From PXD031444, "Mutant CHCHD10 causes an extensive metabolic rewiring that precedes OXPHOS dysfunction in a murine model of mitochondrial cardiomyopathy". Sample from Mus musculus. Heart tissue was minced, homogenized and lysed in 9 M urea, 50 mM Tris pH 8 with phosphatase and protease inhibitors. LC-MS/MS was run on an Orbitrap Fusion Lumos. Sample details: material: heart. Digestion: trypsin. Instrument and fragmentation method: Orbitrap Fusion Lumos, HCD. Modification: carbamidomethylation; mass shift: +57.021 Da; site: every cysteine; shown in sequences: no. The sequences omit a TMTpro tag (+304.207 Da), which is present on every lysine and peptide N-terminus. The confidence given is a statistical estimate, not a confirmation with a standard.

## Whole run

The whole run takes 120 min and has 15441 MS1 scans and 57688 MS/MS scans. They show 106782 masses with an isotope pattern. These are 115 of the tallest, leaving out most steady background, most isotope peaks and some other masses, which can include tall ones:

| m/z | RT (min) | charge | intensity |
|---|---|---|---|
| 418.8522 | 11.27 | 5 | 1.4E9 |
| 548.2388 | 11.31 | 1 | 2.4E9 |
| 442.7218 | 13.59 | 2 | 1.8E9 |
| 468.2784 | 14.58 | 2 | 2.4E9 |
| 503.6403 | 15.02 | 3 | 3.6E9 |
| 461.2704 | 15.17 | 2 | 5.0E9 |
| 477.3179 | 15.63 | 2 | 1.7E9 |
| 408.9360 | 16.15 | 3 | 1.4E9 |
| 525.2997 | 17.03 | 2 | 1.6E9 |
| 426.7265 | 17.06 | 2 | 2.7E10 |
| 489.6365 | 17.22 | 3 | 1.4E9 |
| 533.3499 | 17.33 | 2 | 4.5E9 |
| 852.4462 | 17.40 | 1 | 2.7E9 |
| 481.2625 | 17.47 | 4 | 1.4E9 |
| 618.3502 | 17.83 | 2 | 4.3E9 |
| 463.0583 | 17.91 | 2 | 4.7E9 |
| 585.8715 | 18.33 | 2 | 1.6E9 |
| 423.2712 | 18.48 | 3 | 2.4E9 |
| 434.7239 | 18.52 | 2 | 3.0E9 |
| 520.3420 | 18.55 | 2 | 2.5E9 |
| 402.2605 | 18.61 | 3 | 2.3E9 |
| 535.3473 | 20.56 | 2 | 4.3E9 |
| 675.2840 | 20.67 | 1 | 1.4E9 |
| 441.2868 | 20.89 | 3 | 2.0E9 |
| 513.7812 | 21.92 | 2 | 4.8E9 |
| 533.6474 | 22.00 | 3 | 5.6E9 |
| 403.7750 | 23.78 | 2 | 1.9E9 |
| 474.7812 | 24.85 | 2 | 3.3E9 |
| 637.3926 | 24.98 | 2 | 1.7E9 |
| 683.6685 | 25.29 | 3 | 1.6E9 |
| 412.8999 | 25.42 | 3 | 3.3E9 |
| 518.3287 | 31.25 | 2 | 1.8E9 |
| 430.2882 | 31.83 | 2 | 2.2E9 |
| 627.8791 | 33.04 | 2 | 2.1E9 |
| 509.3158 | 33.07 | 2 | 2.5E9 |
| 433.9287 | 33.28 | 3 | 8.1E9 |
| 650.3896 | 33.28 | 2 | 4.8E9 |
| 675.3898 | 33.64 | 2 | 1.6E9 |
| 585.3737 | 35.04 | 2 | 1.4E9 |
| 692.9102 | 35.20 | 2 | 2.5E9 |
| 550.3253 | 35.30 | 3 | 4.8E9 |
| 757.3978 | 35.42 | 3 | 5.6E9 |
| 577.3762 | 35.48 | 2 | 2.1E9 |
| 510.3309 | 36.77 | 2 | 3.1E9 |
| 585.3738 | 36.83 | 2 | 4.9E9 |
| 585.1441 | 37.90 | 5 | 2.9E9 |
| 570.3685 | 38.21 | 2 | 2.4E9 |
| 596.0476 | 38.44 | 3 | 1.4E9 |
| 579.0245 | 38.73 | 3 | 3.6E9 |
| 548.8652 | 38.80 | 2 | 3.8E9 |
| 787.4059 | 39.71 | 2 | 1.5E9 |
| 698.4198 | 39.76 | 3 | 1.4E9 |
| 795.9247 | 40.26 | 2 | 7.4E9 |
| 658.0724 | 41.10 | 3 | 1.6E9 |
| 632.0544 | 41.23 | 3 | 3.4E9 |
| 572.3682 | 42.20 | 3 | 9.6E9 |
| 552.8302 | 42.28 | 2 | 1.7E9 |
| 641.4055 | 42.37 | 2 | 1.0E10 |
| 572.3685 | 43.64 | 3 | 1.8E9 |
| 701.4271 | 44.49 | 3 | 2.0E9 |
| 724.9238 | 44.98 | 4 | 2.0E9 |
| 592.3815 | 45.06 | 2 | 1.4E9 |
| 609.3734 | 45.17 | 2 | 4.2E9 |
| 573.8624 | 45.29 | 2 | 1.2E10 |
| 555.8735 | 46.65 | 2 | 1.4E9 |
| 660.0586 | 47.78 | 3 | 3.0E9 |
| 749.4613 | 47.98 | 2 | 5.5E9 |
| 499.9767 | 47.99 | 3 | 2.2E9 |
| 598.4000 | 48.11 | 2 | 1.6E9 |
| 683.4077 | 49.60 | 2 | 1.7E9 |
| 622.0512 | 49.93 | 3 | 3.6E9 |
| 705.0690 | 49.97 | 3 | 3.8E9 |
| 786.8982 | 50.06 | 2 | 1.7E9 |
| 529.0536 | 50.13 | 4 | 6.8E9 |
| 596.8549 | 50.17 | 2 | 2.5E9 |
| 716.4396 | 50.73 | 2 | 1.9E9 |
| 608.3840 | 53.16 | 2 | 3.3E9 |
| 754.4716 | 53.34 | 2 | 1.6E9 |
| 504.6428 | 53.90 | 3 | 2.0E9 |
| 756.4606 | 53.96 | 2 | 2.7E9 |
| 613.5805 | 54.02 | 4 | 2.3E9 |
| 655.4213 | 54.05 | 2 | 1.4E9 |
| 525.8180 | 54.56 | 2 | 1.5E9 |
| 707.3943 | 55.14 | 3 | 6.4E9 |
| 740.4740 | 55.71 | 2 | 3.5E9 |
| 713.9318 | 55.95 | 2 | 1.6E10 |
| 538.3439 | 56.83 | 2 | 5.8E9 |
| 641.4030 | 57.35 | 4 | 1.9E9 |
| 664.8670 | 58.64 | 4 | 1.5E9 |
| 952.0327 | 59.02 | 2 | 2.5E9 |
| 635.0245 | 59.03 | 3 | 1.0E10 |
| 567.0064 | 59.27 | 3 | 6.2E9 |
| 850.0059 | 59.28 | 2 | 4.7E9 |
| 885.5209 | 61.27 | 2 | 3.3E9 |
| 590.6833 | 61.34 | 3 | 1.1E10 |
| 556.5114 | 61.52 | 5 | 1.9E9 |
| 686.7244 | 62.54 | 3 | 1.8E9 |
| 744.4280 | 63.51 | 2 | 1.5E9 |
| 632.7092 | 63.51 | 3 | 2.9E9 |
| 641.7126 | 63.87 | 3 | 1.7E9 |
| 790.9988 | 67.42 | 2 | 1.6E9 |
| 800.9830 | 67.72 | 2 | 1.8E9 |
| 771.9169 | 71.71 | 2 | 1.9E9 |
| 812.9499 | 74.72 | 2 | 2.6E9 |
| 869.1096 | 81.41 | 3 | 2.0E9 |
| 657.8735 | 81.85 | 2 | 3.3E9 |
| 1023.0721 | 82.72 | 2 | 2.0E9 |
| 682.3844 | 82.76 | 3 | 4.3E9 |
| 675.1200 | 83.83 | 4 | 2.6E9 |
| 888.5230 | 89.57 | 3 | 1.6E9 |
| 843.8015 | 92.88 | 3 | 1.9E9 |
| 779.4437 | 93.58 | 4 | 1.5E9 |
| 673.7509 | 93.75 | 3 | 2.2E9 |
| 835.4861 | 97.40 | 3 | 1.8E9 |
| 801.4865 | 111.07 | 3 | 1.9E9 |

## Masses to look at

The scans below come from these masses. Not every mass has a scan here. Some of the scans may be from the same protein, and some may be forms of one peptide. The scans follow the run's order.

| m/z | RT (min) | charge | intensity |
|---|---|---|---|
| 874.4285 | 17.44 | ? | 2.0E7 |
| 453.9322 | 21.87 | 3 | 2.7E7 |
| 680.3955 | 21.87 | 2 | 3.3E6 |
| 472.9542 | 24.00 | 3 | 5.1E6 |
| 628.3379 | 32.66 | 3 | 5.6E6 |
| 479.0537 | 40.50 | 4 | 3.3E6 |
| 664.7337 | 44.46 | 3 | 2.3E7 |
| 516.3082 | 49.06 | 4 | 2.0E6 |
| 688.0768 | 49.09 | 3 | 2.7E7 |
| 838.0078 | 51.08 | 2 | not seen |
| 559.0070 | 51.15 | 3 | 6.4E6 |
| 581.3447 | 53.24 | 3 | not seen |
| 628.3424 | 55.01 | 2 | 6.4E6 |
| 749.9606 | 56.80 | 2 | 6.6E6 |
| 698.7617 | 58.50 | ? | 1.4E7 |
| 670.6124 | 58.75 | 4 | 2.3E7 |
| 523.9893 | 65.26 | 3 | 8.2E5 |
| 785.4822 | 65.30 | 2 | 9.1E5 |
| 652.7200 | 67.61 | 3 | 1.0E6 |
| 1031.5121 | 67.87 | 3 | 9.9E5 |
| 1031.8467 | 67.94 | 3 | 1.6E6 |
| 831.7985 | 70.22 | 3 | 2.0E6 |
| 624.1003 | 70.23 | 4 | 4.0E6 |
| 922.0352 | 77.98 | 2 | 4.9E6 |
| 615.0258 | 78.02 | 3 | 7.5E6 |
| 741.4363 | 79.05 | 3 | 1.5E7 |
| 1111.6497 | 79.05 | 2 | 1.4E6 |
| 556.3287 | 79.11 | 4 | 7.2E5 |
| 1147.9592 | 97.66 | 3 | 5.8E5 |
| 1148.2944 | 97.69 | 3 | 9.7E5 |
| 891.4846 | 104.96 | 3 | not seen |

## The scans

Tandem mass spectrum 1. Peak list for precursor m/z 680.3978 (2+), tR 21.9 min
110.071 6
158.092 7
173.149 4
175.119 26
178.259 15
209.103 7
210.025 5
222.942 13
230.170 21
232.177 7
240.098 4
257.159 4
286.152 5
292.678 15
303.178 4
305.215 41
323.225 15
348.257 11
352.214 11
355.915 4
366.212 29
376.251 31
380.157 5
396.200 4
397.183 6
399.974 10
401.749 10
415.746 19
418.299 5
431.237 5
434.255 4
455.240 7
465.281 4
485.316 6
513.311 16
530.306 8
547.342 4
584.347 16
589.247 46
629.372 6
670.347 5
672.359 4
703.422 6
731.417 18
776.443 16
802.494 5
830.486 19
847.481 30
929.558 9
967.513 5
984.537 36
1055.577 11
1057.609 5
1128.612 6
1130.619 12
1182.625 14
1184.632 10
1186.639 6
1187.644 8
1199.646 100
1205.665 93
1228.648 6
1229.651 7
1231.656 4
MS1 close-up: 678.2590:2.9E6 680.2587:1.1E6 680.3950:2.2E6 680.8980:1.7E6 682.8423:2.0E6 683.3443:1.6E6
Labelled peaks: 175.119 is y1 +R; 303.178 is y2 +Q; 431.237 is y3 +Q; 530.306 is y4 +V; 629.372 is y5 +V; 776.443 is y6 +F; 847.481 is y7 +A; 984.537 is y8 +H; 376.251 is b1 +A; 513.311 is b2 +H; 584.347 is b3 +A; 731.417 is b4 +F; 366.212 is b4++; 830.486 is b5 +V; 415.746 is b5++; 929.558 is b6 +V; 465.281 is b6++; 1057.609 is b7 +Q; 158.092 is y1-NH3; 286.152 is y2-NH3; 967.513 is y8-NH3; 348.257 is a1; 485.316 is a2; 703.422 is a4; 802.494 is a5; 455.240 is HAFV internal; 110.071 is imm. H; 305.215 is whole tag
Peptide call: AHAFVVQQR, confident
Source protein: Plectin (Plec, Q9QXS1)

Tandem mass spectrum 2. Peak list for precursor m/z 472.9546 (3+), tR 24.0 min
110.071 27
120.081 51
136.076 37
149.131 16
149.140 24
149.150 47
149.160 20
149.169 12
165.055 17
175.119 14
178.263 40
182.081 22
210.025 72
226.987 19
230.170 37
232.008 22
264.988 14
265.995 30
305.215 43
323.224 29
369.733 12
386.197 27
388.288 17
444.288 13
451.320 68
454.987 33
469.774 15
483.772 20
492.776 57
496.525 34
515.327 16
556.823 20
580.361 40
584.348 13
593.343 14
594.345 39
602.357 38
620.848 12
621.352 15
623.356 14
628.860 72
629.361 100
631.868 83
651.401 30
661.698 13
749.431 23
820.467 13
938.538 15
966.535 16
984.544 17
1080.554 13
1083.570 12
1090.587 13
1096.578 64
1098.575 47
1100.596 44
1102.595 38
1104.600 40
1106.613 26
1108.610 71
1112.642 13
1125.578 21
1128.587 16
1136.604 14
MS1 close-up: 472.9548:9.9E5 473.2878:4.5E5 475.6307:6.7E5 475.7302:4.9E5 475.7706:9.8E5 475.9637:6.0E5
Labelled peaks: 451.320 is y1 +K; 580.361 is y2 +E; 651.401 is y3 +A; 966.535 is b6; 483.772 is b6++; 515.327 is b2-NH3; 602.357 is b3-NH3; 749.431 is b4-NH3; 820.467 is b5-NH3; 938.538 is a6; 120.081 is imm. F; 305.215 is whole tag
Peptide call: RASFAEK, probable
Source protein: Plectin (Plec, Q9QXS1)

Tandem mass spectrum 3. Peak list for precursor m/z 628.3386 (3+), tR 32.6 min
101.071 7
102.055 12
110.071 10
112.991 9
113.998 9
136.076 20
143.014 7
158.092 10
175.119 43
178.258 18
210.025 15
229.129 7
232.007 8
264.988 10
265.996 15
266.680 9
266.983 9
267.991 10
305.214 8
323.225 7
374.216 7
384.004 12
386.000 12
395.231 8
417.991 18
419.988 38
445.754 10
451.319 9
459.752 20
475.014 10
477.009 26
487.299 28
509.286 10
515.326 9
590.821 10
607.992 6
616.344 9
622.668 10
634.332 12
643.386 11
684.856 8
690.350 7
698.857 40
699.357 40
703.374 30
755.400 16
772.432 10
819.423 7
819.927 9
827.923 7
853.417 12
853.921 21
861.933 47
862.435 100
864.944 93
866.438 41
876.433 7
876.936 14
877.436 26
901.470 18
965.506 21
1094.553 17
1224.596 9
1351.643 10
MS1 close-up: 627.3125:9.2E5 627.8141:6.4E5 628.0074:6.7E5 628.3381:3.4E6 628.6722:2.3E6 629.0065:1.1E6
Labelled peaks: 175.119 is y1 +R; 374.216 is y3 +QA; 487.299 is y4 +L; 616.344 is y5 +E; 703.374 is y6 +S; 866.438 is y7 +Y; 965.506 is y8 +V; 1094.553 is y9 +E; 1351.643 is y11 +QE; 266.680 is b2++ +AR; 395.231 is b4++ +QE; 459.752 is b5++ +E; 509.286 is b6++ +V; 590.821 is b7++ +Y; 634.332 is b8++ +S; 698.857 is b9++ +E; 755.400 is b10++ +L; 819.423 is b11++ +Q; 158.092 is y1-NH3; 229.129 is y2-NH3; 515.326 is b2-NH3; 643.386 is b3-NH3; 772.432 is b4-NH3; 901.470 is b5-NH3; 101.071 is imm. Q; 102.055 is imm. E; 136.076 is imm. Y; 305.214 is whole tag; 699.357 is b9++ iso1; 819.927 is b11++ iso1
Peptide call: ARQEEVYSELQAR, confident
Source protein: Plectin (Plec, Q9QXS1)

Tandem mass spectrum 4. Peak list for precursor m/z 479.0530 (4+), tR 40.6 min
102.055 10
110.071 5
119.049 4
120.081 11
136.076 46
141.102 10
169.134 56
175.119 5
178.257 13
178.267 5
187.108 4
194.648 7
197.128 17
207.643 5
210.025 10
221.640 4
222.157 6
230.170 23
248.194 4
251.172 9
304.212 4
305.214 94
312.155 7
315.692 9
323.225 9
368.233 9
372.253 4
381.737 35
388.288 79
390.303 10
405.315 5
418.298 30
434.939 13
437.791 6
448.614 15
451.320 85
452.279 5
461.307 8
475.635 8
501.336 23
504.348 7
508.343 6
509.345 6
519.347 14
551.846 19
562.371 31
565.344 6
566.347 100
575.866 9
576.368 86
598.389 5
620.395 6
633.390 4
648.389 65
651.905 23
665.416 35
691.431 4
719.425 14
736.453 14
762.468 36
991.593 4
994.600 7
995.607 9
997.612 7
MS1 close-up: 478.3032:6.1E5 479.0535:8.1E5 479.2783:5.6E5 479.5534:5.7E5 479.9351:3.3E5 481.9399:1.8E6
Labelled peaks: 451.320 is y1 +K; 566.347 is y2 +D; 665.416 is y3 +V; 762.468 is y4 +P; 381.737 is y4++; 418.298 is b1 +L; 519.347 is b2 +T; 648.389 is b3 +E; 719.425 is b4 +A; 576.368 is b5++ +K; 501.336 is b2-H2O; 390.303 is a1; 620.395 is a3; 691.431 is a4; 169.134 is PV-CO internal; 197.128 is PV internal; 312.155 is PVD internal; 504.348 is AK internal; 633.390 is EAK internal; 102.055 is imm. E; 305.214 is whole tag
Peptide call: LTEAKPVDK, confident
Source protein: Large ribosomal subunit protein bL12m (Mrpl12, Q9DB15)

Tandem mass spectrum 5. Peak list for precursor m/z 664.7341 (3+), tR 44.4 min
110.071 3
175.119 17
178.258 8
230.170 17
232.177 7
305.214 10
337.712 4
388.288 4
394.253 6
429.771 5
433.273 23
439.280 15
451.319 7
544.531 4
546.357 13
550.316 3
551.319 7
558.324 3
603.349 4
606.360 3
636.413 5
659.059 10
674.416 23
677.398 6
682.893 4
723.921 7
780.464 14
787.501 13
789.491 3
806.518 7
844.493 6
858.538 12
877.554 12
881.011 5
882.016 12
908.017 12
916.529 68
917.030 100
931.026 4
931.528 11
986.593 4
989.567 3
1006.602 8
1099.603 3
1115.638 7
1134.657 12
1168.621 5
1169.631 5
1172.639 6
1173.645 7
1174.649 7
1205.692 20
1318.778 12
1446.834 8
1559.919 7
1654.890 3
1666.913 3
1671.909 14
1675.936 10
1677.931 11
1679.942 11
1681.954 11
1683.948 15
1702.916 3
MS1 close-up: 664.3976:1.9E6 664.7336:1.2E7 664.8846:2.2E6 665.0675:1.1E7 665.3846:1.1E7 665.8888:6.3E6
Labelled peaks: 175.119 is y1 +R; 806.518 is y4 +AQK; 877.554 is y5 +A; 439.280 is y5++; 1006.602 is y6 +E; 1134.657 is y7 +Q; 1205.692 is y8 +A; 603.349 is y8++; 1318.778 is y9 +L; 1446.834 is y10 +Q; 723.921 is y10++; 1559.919 is y11 +L; 780.464 is y11++; 433.273 is b1 +Q; 546.357 is b2 +L; 674.416 is b3 +Q; 787.501 is b4 +L; 858.538 is b5 +A; 986.593 is b6 +Q; 1115.638 is b7 +E; 789.491 is y4-NH3; 989.567 is y6-NH3; 659.059 is p-NH3+++; 305.214 is whole tag
Peptide call: QLQLAQEAAQKR, confident
Source protein: Plectin (Plec, Q9QXS1)

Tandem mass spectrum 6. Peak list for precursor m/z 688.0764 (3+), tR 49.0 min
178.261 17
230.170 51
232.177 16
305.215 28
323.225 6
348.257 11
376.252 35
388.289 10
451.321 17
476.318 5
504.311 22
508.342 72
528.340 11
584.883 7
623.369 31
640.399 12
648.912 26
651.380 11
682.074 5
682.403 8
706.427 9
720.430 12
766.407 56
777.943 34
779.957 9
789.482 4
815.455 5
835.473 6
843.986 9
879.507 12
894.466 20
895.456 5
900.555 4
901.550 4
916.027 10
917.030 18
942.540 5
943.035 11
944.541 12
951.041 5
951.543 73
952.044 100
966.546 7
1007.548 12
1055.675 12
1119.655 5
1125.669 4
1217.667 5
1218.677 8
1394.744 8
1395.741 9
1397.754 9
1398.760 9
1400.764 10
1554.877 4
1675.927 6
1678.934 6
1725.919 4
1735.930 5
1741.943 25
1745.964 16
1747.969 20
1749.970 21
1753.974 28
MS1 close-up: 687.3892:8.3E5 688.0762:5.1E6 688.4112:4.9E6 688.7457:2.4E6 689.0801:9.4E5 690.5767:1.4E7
Labelled peaks: 451.321 is y1 +K; 508.342 is y2 +G; 623.369 is y3 +D; 1055.675 is y4 +K; 528.340 is y4++; 584.883 is y5++ +L; 648.912 is y6++ +Q; 706.427 is y7++ +D; 779.957 is y8++ +F; 843.986 is y9++ +Q; 376.252 is b1 +A; 504.311 is b2 +Q; 651.380 is b3 +F; 766.407 is b4 +D; 894.466 is b5 +Q; 1007.548 is b6 +L; 720.430 is b7++ +K; 1554.877 is b8 +D; 777.943 is b8++; 640.399 is y6-NH3++; 835.473 is y9-NH3++; 348.257 is a1; 476.318 is a2; 682.074 is p-H2O+++; 682.403 is p-NH3+++; 789.482 is DQLK internal; 305.215 is whole tag
Peptide call: AQFDQLKDGK, confident
Source protein: Plectin (Plec, Q9QXS1)

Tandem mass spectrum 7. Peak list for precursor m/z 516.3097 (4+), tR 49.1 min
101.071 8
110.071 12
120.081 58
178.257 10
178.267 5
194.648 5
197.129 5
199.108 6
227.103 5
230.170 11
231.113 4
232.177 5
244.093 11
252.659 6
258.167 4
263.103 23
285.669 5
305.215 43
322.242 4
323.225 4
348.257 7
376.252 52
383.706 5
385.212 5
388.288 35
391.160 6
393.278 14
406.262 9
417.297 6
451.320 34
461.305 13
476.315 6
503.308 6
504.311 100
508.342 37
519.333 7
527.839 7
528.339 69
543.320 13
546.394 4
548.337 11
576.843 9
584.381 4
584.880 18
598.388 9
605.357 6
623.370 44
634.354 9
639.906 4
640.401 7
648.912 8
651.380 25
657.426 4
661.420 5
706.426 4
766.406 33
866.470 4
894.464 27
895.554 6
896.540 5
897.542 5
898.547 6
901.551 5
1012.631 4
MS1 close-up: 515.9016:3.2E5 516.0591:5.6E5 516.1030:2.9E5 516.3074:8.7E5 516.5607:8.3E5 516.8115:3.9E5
The same neutral mass as scan 6, in a different charge state and at about the same time. Shared peaks include that scan's b5, y1, y2, y3, y4++, y5++, y6++ and y7++.
Labelled peaks: 451.320 is y1 +K; 508.342 is y2 +G; 623.370 is y3 +D; 528.339 is y4++ +K; 584.880 is y5++ +L; 648.912 is y6++ +Q; 706.426 is y7++ +D; 376.252 is b1 +A; 504.311 is b2 +Q; 651.380 is b3 +F; 766.406 is b4 +D; 894.464 is b5 +Q; 605.357 is y3-H2O; 519.333 is y4-H2O++; 639.906 is y6-H2O++; 640.401 is y6-NH3++; 634.354 is b3-NH3; 348.257 is a1; 476.315 is a2; 866.470 is a5; 244.093 is DQ internal; 263.103 is FD internal; 391.160 is QFD internal; 546.394 is LK internal; 548.337 is KD internal; 661.420 is LKD internal; 101.071 is imm. Q; 120.081 is imm. F; 305.215 is whole tag
Peptide call: AQFDQLKDGK, confident
Source protein: Plectin (Plec, Q9QXS1)

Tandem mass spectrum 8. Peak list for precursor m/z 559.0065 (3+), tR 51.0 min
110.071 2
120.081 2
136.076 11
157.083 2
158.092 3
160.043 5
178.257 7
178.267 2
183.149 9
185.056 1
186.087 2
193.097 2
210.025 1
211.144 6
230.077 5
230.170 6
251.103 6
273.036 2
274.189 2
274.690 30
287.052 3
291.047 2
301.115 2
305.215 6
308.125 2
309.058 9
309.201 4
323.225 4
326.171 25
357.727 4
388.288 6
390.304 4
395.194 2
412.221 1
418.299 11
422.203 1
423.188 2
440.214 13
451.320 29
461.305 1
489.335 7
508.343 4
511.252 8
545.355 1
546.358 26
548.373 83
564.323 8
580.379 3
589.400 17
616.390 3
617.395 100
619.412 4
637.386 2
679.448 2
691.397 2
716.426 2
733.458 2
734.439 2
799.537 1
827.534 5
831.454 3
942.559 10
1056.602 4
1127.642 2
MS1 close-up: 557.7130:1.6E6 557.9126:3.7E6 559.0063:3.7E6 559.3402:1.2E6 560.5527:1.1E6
Labelled peaks: 451.320 is y1 +K; 548.373 is y2 +P; 274.690 is y2++; 619.412 is y3 +A; 733.458 is y4 +N; 418.299 is b1 +L; 489.335 is b2 +A; 546.358 is b3 +G; 617.395 is b4 +A; 827.534 is b6 +PL; 942.559 is b7 +D; 1056.602 is b8 +N; 1127.642 is b9 +A; 716.426 is y4-NH3; 831.454 is y5-NH3; 390.304 is a1; 589.400 is a4; 799.537 is a6; 158.092 is NA-CO internal; 183.149 is PL-CO internal; 186.087 is NA internal; 211.144 is PL internal; 230.077 is DN internal; 301.115 is DNA internal; 326.171 is PLD internal; 440.214 is PLDN internal; 511.252 is PLDNA internal; 305.215 is whole tag
Peptide call: LAGAPLDNAPK, confident
Source protein: Large ribosomal subunit protein bL12m (Mrpl12, Q9DB15)

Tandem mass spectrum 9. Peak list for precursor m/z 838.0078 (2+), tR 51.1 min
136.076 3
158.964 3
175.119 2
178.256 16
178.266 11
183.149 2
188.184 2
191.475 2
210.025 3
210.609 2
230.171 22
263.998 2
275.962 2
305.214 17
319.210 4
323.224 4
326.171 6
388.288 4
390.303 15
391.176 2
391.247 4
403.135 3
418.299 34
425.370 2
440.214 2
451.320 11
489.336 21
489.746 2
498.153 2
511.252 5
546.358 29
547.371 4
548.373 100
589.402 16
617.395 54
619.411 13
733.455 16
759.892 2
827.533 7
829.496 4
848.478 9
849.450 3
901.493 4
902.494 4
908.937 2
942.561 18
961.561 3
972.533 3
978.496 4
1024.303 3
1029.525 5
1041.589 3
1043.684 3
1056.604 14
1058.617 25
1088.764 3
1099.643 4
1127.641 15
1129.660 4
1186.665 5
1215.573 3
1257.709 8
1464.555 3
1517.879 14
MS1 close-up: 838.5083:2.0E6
The same neutral mass as scan 8, at another charge and at about the same time. Shared peaks include that scan's b6, b7, b8, b9, y1, y2, y3 and y4.
Labelled peaks: 451.320 is y1 +K; 548.373 is y2 +P; 619.411 is y3 +A; 733.455 is y4 +N; 848.478 is y5 +D; 961.561 is y6 +L; 1058.617 is y7 +P; 1129.660 is y8 +A; 1257.709 is y10 +AG; 418.299 is b1 +L; 489.336 is b2 +A; 546.358 is b3 +G; 617.395 is b4 +A; 827.533 is b6 +PL; 942.561 is b7 +D; 1056.604 is b8 +N; 1127.641 is b9 +A; 1041.589 is y7-NH3; 390.303 is a1; 589.402 is a4; 1099.643 is a9; 829.496 is p-NH3++; 326.171 is PLD internal; 440.214 is PLDN internal; 511.252 is PLDNA internal; 305.214 is whole tag
Peptide call: LAGAPLDNAPK, confident
Source protein: Large ribosomal subunit protein bL12m (Mrpl12, Q9DB15)

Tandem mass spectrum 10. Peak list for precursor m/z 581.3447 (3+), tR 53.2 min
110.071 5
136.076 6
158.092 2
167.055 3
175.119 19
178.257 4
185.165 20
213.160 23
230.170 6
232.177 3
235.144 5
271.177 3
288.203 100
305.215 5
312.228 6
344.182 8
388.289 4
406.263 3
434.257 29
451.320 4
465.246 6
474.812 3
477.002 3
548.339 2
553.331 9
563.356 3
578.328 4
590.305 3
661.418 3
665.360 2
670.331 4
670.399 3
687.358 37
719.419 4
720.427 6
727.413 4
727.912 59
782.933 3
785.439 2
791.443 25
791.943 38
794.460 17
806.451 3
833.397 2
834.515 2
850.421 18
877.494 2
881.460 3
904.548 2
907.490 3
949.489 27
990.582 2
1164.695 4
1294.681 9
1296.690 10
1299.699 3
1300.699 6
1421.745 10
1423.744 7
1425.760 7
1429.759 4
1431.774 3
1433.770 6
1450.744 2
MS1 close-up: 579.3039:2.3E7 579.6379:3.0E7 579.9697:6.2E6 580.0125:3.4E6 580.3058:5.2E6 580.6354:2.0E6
Labelled peaks: 175.119 is y1 +R; 288.203 is y2 +I; 474.812 is y5++ +LKD; 1164.695 is y7 +SE; 465.246 is b1 +C; 578.328 is b2 +I; 665.360 is b3 +S; 907.490 is b5 +EL; 670.399 is b6++ +K; 727.912 is b7++ +D; 158.092 is y1-NH3; 271.177 is y2-NH3; 661.418 is LKD internal; 305.215 is whole tag
Peptide call: CISELKDIR, confident
Source protein: Plectin (Plec, Q9QXS1)

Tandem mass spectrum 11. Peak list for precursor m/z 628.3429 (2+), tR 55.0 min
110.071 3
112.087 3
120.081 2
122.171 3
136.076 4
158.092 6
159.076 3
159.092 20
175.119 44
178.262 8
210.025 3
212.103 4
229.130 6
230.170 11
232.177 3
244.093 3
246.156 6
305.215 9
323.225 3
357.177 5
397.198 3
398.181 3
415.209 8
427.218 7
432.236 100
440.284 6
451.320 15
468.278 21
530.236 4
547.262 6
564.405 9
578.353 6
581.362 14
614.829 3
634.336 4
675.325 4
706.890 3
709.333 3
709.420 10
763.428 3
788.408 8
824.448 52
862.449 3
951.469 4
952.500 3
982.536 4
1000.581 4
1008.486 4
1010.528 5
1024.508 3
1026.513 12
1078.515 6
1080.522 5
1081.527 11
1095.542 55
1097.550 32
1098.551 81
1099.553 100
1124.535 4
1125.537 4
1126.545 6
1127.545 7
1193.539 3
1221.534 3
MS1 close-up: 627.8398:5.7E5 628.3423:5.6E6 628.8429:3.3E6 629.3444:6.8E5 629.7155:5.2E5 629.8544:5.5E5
Labelled peaks: 175.119 is y1 +R; 246.156 is y2 +A; 432.236 is y3 +W; 547.262 is y4 +D; 675.325 is y5 +Q; 788.408 is y6 +L; 468.278 is b1 +Y; 581.362 is b2 +L; 709.420 is b3 +Q; 824.448 is b4 +D; 1010.528 is b5 +W; 158.092 is y1-NH3; 229.130 is y2-NH3; 415.209 is y3-NH3; 530.236 is y4-NH3; 440.284 is a1; 982.536 is a5; 244.093 is QD internal; 357.177 is LQD internal; 112.087 is imm. R-NH3; 136.076 is imm. Y; 159.092 is imm. W; 305.215 is whole tag
Peptide call: YLQDWAR, confident
Source protein: LYR motif-containing protein 2 (Lyrm2, Q8R033)

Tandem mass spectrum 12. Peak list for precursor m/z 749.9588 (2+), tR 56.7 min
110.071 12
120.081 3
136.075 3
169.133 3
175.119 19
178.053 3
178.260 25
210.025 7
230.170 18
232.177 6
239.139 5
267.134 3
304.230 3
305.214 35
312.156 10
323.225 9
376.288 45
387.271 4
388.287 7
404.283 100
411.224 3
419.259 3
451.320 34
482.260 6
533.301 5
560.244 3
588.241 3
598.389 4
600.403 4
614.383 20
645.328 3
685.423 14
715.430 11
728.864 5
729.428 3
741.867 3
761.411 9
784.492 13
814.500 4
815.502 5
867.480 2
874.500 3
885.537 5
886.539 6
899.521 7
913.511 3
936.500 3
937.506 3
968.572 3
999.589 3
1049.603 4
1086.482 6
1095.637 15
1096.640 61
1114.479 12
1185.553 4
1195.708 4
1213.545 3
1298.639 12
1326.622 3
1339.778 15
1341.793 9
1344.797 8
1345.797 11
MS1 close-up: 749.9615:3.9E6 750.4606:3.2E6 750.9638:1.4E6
Labelled peaks: 451.320 is y1 +K; 614.383 is y2 +Y; 685.423 is y3 +A; 784.492 is y4 +V; 899.521 is y5 +D; 1095.637 is y7 +PV; 404.283 is b1 +V; 600.403 is b3 +PV; 715.430 is b4 +D; 814.500 is b5 +V; 885.537 is b6 +A; 376.288 is a1; 312.156 is PVD internal; 411.224 is PVDV internal; 482.260 is PVDVA internal; 645.328 is PVDVAY internal; 136.075 is imm. Y; 305.214 is whole tag
Peptide call: VPVDVAYK, confident
Source protein: Plectin (Plec, Q9QXS1)

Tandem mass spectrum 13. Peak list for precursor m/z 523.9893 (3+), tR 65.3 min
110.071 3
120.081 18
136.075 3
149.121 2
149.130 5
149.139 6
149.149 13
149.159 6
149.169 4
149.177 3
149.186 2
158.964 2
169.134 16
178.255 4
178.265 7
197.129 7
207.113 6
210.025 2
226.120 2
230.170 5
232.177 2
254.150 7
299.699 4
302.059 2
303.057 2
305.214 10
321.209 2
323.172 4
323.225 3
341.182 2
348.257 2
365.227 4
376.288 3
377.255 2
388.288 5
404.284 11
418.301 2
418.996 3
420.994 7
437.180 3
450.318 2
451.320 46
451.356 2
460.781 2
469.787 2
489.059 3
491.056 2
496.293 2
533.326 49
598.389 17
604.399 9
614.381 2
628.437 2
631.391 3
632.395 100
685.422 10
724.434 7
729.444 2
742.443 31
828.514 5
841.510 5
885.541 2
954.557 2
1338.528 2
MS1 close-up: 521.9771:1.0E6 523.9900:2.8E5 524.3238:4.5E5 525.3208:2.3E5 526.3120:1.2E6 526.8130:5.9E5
Labelled peaks: 451.320 is y1 +K; 598.389 is y2 +F; 299.699 is y2++; 685.422 is y3 +S; 742.443 is y4 +G; 841.510 is y5 +V; 469.787 is y6++ +P; 404.284 is b1 +V; 533.326 is b2 +E; 632.395 is b3 +V; 729.444 is b4 +P; 828.514 is b5 +V; 885.541 is b6 +G; 724.434 is y4-H2O; 460.781 is y6-H2O++; 614.381 is b3-H2O; 954.557 is b7-H2O; 376.288 is a1; 604.399 is a3; 169.134 is VP-CO internal; 197.129 is VP internal; 254.150 is PVG internal; 341.182 is PVGS internal; 120.081 is imm. F; 305.214 is whole tag
Peptide call: VEVPVGSFK, confident
Source protein: Plectin (Plec, Q9QXS1)

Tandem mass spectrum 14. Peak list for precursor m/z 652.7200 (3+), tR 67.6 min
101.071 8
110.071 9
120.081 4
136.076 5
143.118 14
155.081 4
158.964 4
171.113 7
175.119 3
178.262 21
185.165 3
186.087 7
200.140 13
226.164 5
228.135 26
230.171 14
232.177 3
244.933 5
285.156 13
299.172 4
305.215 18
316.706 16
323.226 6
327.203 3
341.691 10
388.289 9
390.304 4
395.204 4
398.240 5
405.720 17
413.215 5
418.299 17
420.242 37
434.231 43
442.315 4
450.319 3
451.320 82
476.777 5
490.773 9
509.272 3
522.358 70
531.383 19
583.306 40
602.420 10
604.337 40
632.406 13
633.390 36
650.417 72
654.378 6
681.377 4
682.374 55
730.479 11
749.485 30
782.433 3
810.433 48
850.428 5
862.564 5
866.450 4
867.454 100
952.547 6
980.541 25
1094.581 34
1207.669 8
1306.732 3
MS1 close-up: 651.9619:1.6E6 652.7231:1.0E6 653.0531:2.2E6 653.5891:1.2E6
Labelled peaks: 451.320 is y1 +K; 226.164 is y1++; 522.358 is y2 +A; 650.417 is y3 +Q; 749.485 is y4 +V; 862.564 is y5 +L; 420.242 is b1 +N(deam); 583.306 is b2 +Y; 682.374 is b3 +V; 810.433 is b4 +Q; 867.454 is b5 +G; 980.541 is b6 +I; 1094.581 is b7 +N; 1207.669 is b8 +L; 1306.732 is b9 +V; 632.406 is y3-H2O; 633.390 is y3-NH3; 850.428 is b5-NH3; 654.378 is a3; 782.433 is a4; 952.547 is a6; 143.118 is GI-CO internal; 171.113 is GI internal; 186.087 is QG internal; 200.140 is VQ-CO internal; 228.135 is VQ internal; 285.156 is VQG internal; 299.172 is QGI internal; 327.203 is NLV internal; 398.240 is VQGI internal; 413.215 is QGIN internal; 101.071 is imm. Q; 136.076 is imm. Y; 305.215 is whole tag
Peptide call: N(deam)YVQGINLVQAK, confident
Source protein: Large ribosomal subunit protein bL12m (Mrpl12, Q9DB15)

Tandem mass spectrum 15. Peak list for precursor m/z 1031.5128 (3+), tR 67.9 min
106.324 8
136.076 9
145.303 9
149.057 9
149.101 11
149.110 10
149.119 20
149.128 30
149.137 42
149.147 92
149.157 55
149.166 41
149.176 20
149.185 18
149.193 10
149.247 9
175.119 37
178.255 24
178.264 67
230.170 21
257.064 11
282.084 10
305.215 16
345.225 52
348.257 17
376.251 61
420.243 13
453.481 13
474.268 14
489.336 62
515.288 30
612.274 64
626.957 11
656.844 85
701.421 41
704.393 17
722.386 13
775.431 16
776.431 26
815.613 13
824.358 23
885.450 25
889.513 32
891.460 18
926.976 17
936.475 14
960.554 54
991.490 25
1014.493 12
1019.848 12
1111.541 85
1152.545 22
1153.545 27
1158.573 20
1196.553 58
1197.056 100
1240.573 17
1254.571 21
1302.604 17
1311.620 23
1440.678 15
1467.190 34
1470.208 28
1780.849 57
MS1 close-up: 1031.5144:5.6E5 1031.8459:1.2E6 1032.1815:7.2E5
Labelled peaks: 175.119 is y1 +R; 345.225 is y3 +GL; 474.268 is y4 +E; 722.386 is y6 +TF; 885.450 is y7 +Y; 1014.493 is y8 +E; 1111.541 is y9 +P; 1240.573 is y10 +E; 1311.620 is y11 +A; 1440.678 is y12 +E; 1780.849 is y16; 1196.553 is y22++; 1302.604 is y24++ +PN(deam); 376.251 is b1 +A; 489.336 is b2 +L; 701.421 is b4 +PN(deam); 515.288 is b7++ +GRD; 656.844 is b10++ +APD; 891.460 is b15++; 926.976 is b16++ +A; 991.490 is b17++ +E; 612.274 is y10-NH3++; 348.257 is a1; 136.076 is imm. Y; 305.215 is whole tag; 1197.056 is y22++ iso1
Peptide call: ALPN(deam)GRDAPDGPSVEAEPEYTFEGLR, confident
Source protein: Plectin (Plec, Q9QXS1)

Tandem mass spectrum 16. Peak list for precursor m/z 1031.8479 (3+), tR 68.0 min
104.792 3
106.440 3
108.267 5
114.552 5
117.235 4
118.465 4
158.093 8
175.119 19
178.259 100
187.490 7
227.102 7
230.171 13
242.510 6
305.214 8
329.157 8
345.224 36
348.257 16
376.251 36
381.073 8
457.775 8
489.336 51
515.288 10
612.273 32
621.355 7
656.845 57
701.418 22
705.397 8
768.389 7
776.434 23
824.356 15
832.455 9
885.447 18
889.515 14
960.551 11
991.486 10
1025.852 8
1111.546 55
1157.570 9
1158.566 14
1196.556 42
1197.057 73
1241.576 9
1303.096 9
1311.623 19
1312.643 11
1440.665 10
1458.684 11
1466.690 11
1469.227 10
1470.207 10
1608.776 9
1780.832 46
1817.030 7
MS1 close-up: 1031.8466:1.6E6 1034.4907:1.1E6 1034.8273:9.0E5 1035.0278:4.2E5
Labelled peaks: 175.119 is y1 +R; 345.224 is y3 +GL; 885.447 is y7; 1111.546 is y9 +PE; 1311.623 is y11 +AE; 1440.665 is y12 +E; 1780.832 is y16; 1196.556 is y22++; 376.251 is b1 +A; 489.336 is b2 +L; 701.418 is b4 +PN(deam); 457.775 is b6++ +GR; 515.288 is b7++ +D; 656.845 is b10++ +APD; 991.486 is b17++; 158.093 is y1-NH3; 768.389 is b13-H2O++; 348.257 is a1; 227.102 is EP internal; 329.157 is N(deam)GR internal; 612.273 is PN(deam)GRDA internal; 305.214 is whole tag; 1197.057 is y22++ iso1
Peptide call: ALPN(deam)GRDAPDGPSVEAEPEYTFEGLR as its M+1 isotope, probable
Source protein: Plectin (Plec, Q9QXS1)

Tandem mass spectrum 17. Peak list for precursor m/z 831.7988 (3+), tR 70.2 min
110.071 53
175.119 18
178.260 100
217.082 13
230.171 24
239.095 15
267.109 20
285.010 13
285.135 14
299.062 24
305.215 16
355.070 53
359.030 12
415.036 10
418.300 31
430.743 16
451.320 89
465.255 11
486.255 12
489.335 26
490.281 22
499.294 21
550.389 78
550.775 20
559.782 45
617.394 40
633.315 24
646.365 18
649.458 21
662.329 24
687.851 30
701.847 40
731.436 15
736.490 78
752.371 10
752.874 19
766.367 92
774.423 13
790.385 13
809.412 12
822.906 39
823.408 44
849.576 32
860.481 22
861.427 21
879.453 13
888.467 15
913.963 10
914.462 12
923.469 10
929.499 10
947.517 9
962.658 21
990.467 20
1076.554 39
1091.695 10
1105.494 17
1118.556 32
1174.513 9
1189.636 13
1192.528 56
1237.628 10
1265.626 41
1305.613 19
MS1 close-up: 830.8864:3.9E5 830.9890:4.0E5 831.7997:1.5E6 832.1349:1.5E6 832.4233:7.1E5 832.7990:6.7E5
Labelled peaks: 451.320 is y1 +K; 550.389 is y2 +V; 649.458 is y3 +V; 736.490 is y4 +S; 849.576 is y5 +I; 962.658 is y6 +L; 1091.695 is y7 +E; 860.481 is y12++; 499.294 is b2 +GH; 646.365 is b3 +F; 774.423 is b4 +Q; 888.467 is b5 +N; 1118.556 is b7 +TE; 559.782 is b7++; 1265.626 is b8 +F; 633.315 is b8++; 701.847 is b9++ +H; 766.367 is b10++ +E; 822.906 is b11++ +L; 879.453 is b12++ +I; 486.255 is b6-H2O++; 550.775 is b7-H2O++; 913.963 is b13-H2O++; 914.462 is b13-NH3++; 1237.628 is a8; 267.109 is HE internal; 285.135 is HF internal; 110.071 is imm. H; 305.215 is whole tag; 823.408 is b11++ iso1
Peptide call: GHFQNTEFHELISVVK, confident
Source protein: Serine hydrolase RBBP9 (Rbbp9, O88851)

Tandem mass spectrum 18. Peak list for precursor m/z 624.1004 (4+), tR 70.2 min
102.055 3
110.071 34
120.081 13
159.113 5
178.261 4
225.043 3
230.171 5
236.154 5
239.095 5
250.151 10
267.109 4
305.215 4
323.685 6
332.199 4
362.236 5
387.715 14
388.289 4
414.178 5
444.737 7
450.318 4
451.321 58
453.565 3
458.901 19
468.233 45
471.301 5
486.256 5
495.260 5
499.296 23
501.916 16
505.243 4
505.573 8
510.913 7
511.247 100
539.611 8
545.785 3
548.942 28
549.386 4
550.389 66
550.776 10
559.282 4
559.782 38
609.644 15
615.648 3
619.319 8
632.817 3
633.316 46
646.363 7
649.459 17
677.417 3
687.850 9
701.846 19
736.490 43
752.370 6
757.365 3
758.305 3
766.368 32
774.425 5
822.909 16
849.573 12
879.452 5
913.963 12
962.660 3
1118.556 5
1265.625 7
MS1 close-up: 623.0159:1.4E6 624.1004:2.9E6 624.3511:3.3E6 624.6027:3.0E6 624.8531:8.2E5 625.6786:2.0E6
The same neutral mass as scan 17, at another charge and at about the same time. Shared peaks include scan 17's b11++, b12++, y1, y2, y3, y4, y5 and y6.
Labelled peaks: 451.321 is y1 +K; 550.389 is y2 +V; 649.459 is y3 +V; 736.490 is y4 +S; 849.573 is y5 +I; 962.660 is y6 +L; 362.236 is b1 +G; 499.296 is b2 +H; 250.151 is b2++; 646.363 is b3 +F; 323.685 is b3++; 774.425 is b4 +Q; 387.715 is b4++; 444.737 is b5++ +N; 495.260 is b6++ +T; 1118.556 is b7 +E; 559.782 is b7++; 1265.625 is b8 +F; 633.316 is b8++; 701.846 is b9++ +H; 468.233 is b9+++; 766.368 is b10++ +E; 511.247 is b10+++; 822.909 is b11++ +L; 548.942 is b11+++; 879.452 is b12++ +I; 615.648 is b13+++ +S; 486.256 is b6-H2O++; 550.776 is b7-H2O++; 757.365 is b10-H2O++; 913.963 is b13-H2O++; 471.301 is a2; 267.109 is HE internal; 414.178 is EFH internal; 102.055 is imm. E; 110.071 is imm. H; 120.081 is imm. F; 305.215 is whole tag
Peptide call: GHFQNTEFHELISVVK, confident
Source protein: Serine hydrolase RBBP9 (Rbbp9, O88851)

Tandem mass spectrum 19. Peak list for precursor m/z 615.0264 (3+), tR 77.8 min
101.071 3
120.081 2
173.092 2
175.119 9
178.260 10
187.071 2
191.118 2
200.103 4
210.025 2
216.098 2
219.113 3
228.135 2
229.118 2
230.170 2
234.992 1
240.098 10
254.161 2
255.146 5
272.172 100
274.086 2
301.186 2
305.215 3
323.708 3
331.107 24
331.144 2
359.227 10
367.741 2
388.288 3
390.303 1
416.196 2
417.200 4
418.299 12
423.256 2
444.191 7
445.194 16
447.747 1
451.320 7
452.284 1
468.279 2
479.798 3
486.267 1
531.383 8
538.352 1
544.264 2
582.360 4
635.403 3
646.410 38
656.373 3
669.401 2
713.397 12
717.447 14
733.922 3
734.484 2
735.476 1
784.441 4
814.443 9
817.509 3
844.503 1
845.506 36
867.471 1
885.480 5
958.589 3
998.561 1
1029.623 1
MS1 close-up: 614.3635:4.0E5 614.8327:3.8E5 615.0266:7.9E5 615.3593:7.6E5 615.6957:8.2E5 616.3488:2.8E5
Labelled peaks: 175.119 is y1 +R; 272.172 is y2 +P; 486.267 is y4 +VD; 656.373 is y6 +GI; 713.397 is y7 +G; 814.443 is y8 +T; 885.480 is y9 +A; 998.561 is y10 +L; 418.299 is b1 +L; 531.383 is b2 +L; 646.410 is b3 +D; 717.447 is b4 +A; 845.506 is b5 +Q; 958.589 is b6 +L; 1029.623 is b7 +A; 254.161 is y2-H2O; 255.146 is y2-NH3; 867.471 is y9-H2O; 390.303 is a1; 817.509 is a5; 173.092 is AT internal; 187.071 is DA internal; 200.103 is AQ internal; 216.098 is TGG internal; 228.135 is GGI internal; 229.118 is LD internal; 101.071 is imm. Q; 305.215 is whole tag
Peptide call: LLDAQLATGGIVDPR, confident
Source protein: Plectin (Plec, Q9QXS1)

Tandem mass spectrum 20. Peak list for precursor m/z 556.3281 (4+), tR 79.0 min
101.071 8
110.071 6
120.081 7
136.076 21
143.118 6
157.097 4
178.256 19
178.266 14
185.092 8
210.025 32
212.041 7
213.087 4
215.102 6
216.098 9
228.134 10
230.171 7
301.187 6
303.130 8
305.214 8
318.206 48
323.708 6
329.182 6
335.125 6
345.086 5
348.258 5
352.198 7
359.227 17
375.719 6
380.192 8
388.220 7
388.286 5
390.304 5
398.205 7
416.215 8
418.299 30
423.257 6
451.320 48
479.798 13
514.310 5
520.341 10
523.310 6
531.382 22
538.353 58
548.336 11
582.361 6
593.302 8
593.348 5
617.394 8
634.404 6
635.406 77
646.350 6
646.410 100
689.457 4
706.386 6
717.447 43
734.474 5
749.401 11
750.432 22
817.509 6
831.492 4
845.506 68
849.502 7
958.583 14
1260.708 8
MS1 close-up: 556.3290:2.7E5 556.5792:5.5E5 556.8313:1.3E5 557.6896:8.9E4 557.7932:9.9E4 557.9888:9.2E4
Labelled peaks: 451.320 is y1 +K; 538.353 is y2 +S; 635.406 is y3 +P; 318.206 is y3++; 750.432 is y4 +D; 375.719 is y4++; 849.502 is y5 +V; 418.299 is b1 +L; 531.382 is b2 +L; 646.410 is b3 +D; 717.447 is b4 +A; 845.506 is b5 +Q; 958.583 is b6 +L; 1260.708 is b10; 520.341 is y2-H2O; 617.394 is y3-H2O; 831.492 is y5-H2O; 390.304 is a1; 817.509 is a5; 157.097 is PS-CO internal; 185.092 is PS internal; 213.087 is DP internal; 215.102 is VD internal; 216.098 is TGG internal; 228.134 is GGI internal; 303.130 is STGG internal; 329.182 is QLS internal; 101.071 is imm. Q; 305.214 is whole tag
Peptide call: LLDAQLSTGGIVDPSK, confident
Source protein: Plectin (Plec, Q9QXS1)

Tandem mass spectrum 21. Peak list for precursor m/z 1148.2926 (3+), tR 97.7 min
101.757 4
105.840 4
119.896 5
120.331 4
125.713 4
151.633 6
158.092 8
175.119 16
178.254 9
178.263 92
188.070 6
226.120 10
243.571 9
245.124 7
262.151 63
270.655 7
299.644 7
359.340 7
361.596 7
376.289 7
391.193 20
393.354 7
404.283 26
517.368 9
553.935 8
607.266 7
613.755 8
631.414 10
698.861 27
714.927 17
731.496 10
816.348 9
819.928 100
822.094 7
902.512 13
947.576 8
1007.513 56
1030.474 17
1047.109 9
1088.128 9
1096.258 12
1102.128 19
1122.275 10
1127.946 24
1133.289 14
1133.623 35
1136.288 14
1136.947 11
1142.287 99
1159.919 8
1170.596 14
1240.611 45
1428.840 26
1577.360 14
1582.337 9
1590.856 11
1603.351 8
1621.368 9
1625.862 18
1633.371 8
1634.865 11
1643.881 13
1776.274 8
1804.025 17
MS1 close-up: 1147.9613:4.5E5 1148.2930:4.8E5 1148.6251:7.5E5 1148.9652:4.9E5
Labelled peaks: 175.119 is y1 +R; 262.151 is y2 +S; 391.193 is y3 +E; 607.266 is y5 +SE; 1030.474 is y9; 1240.611 is y11 +PL; 698.861 is y12++ +R; 819.928 is y14++ +LE; 1007.513 is y17++ +FLD; 404.283 is b1 +V; 517.368 is b2 +L; 731.496 is b4 +TL; 947.576 is b6 +SE; 1428.840 is b10; 714.927 is b10++; 1804.025 is b13 +FLD; 902.512 is b13++; 1590.856 is b25++; 158.092 is y1-NH3; 245.124 is y2-NH3; 1582.337 is b25-NH3++; 1625.862 is b26-NH3++; 376.289 is a1; 1142.287 is p-NH3+++; 226.120 is PQ internal
Peptide call: VLTLSERPLDFLDLERPLPTPQSEESR as its M+1 isotope, confident
Source protein: Mitochondrial fission factor (Mff, Q6PCP5)

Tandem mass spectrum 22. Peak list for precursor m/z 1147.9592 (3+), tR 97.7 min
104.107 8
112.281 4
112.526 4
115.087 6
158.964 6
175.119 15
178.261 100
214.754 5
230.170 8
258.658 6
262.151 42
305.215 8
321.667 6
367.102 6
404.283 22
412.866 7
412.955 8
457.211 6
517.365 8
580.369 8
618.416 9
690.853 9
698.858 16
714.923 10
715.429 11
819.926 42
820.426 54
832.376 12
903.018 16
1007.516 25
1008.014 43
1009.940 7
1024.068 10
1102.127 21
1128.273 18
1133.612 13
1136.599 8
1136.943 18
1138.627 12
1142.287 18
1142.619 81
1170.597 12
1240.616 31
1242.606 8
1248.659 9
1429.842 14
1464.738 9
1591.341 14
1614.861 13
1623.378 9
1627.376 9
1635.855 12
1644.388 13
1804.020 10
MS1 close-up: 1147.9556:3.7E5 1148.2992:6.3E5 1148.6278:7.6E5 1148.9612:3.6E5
Labelled peaks: 175.119 is y1 +R; 262.151 is y2 +S; 832.376 is y7; 1240.616 is y11; 698.858 is y12++ +R; 819.926 is y14++ +LE; 1007.516 is y17++ +FLD; 404.283 is b1 +V; 517.365 is b2 +L; 618.416 is b3 +T; 714.923 is b10++; 1804.020 is b13 +FLD; 1142.287 is p-NH3+++; 305.215 is whole tag; 715.429 is b10++ iso1; 820.426 is y14++ iso1; 1008.014 is y17++ iso1
Peptide call: VLTLSERPLDFLDLERPLPTPQSEESR, probable
Source protein: Mitochondrial fission factor (Mff, Q6PCP5)

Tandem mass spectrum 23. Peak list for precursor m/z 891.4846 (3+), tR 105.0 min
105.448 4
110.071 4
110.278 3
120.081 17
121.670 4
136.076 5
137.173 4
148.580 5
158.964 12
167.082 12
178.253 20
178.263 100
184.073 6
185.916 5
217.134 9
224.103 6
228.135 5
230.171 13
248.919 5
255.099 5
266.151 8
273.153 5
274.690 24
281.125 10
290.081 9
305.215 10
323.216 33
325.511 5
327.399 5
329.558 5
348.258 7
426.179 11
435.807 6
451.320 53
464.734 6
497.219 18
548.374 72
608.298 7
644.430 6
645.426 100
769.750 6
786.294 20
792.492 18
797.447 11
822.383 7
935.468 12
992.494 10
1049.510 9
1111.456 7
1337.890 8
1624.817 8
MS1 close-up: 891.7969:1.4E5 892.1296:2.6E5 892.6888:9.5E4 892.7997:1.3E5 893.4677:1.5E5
Labelled peaks: -
Peptide call: no confident match

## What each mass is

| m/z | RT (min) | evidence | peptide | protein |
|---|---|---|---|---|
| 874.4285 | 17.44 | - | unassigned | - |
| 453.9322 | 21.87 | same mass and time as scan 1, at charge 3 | AHAFVVQQR | Plec |
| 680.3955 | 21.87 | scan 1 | AHAFVVQQR | Plec |
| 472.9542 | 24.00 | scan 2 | RASFAEK | Plec |
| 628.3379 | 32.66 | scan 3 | ARQEEVYSELQAR | Plec |
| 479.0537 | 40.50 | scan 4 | LTEAKPVDK | Mrpl12 |
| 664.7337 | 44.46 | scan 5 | QLQLAQEAAQKR | Plec |
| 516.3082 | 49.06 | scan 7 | AQFDQLKDGK | Plec |
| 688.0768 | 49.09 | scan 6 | AQFDQLKDGK | Plec |
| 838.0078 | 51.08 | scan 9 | LAGAPLDNAPK | Mrpl12 |
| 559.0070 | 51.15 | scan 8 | LAGAPLDNAPK | Mrpl12 |
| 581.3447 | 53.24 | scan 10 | CISELKDIR | Plec |
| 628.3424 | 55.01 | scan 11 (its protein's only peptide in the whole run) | YLQDWAR | Lyrm2 (rests on one peptide) |
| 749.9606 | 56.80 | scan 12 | VPVDVAYK | Plec |
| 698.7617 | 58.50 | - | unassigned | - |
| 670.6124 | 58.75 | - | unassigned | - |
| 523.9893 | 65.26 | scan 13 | VEVPVGSFK | Plec |
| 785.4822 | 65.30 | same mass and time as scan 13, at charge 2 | VEVPVGSFK | Plec |
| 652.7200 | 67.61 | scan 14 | N(deam)YVQGINLVQAK | Mrpl12 |
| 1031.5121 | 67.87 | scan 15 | ALPN(deam)GRDAPDGPSVEAEPEYTFEGLR | Plec |
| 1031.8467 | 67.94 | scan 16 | ALPN(deam)GRDAPDGPSVEAEPEYTFEGLR as its M+1 isotope | Plec |
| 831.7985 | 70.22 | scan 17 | GHFQNTEFHELISVVK | Rbbp9 |
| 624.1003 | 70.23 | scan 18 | GHFQNTEFHELISVVK | Rbbp9 |
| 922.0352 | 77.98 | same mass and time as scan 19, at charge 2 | LLDAQLATGGIVDPR | Plec |
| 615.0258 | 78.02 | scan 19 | LLDAQLATGGIVDPR | Plec |
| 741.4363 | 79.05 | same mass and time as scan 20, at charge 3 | LLDAQLSTGGIVDPSK | Plec |
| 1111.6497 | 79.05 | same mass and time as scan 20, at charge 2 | LLDAQLSTGGIVDPSK | Plec |
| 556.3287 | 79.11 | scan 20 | LLDAQLSTGGIVDPSK | Plec |
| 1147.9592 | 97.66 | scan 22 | VLTLSERPLDFLDLERPLPTPQSEESR | Mff |
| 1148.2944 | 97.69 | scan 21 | VLTLSERPLDFLDLERPLPTPQSEESR as its M+1 isotope | Mff |
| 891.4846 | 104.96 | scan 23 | unassigned | - |

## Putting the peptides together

- Scans 1, 2, 3, 5, 6, 7, 10, 12, 13, 15, 16, 19 and 20: 11 peptides of Plectin (Plec, Q9QXS1). These scans cover residues 1130-1138, 1727-1733, 2180-2191, 2198-2206, 2769-2794, 2968-2975, 3277-3292, 3363-3375, 3383-3391, 3470-3479 and 3943-3957 of its 4691 residues.
- Scans 4, 8, 9 and 14: 3 peptides of Large ribosomal subunit protein bL12m (Mrpl12, Q9DB15). These scans cover residues 49-59, 137-145 and 154-165 of its 201 residues.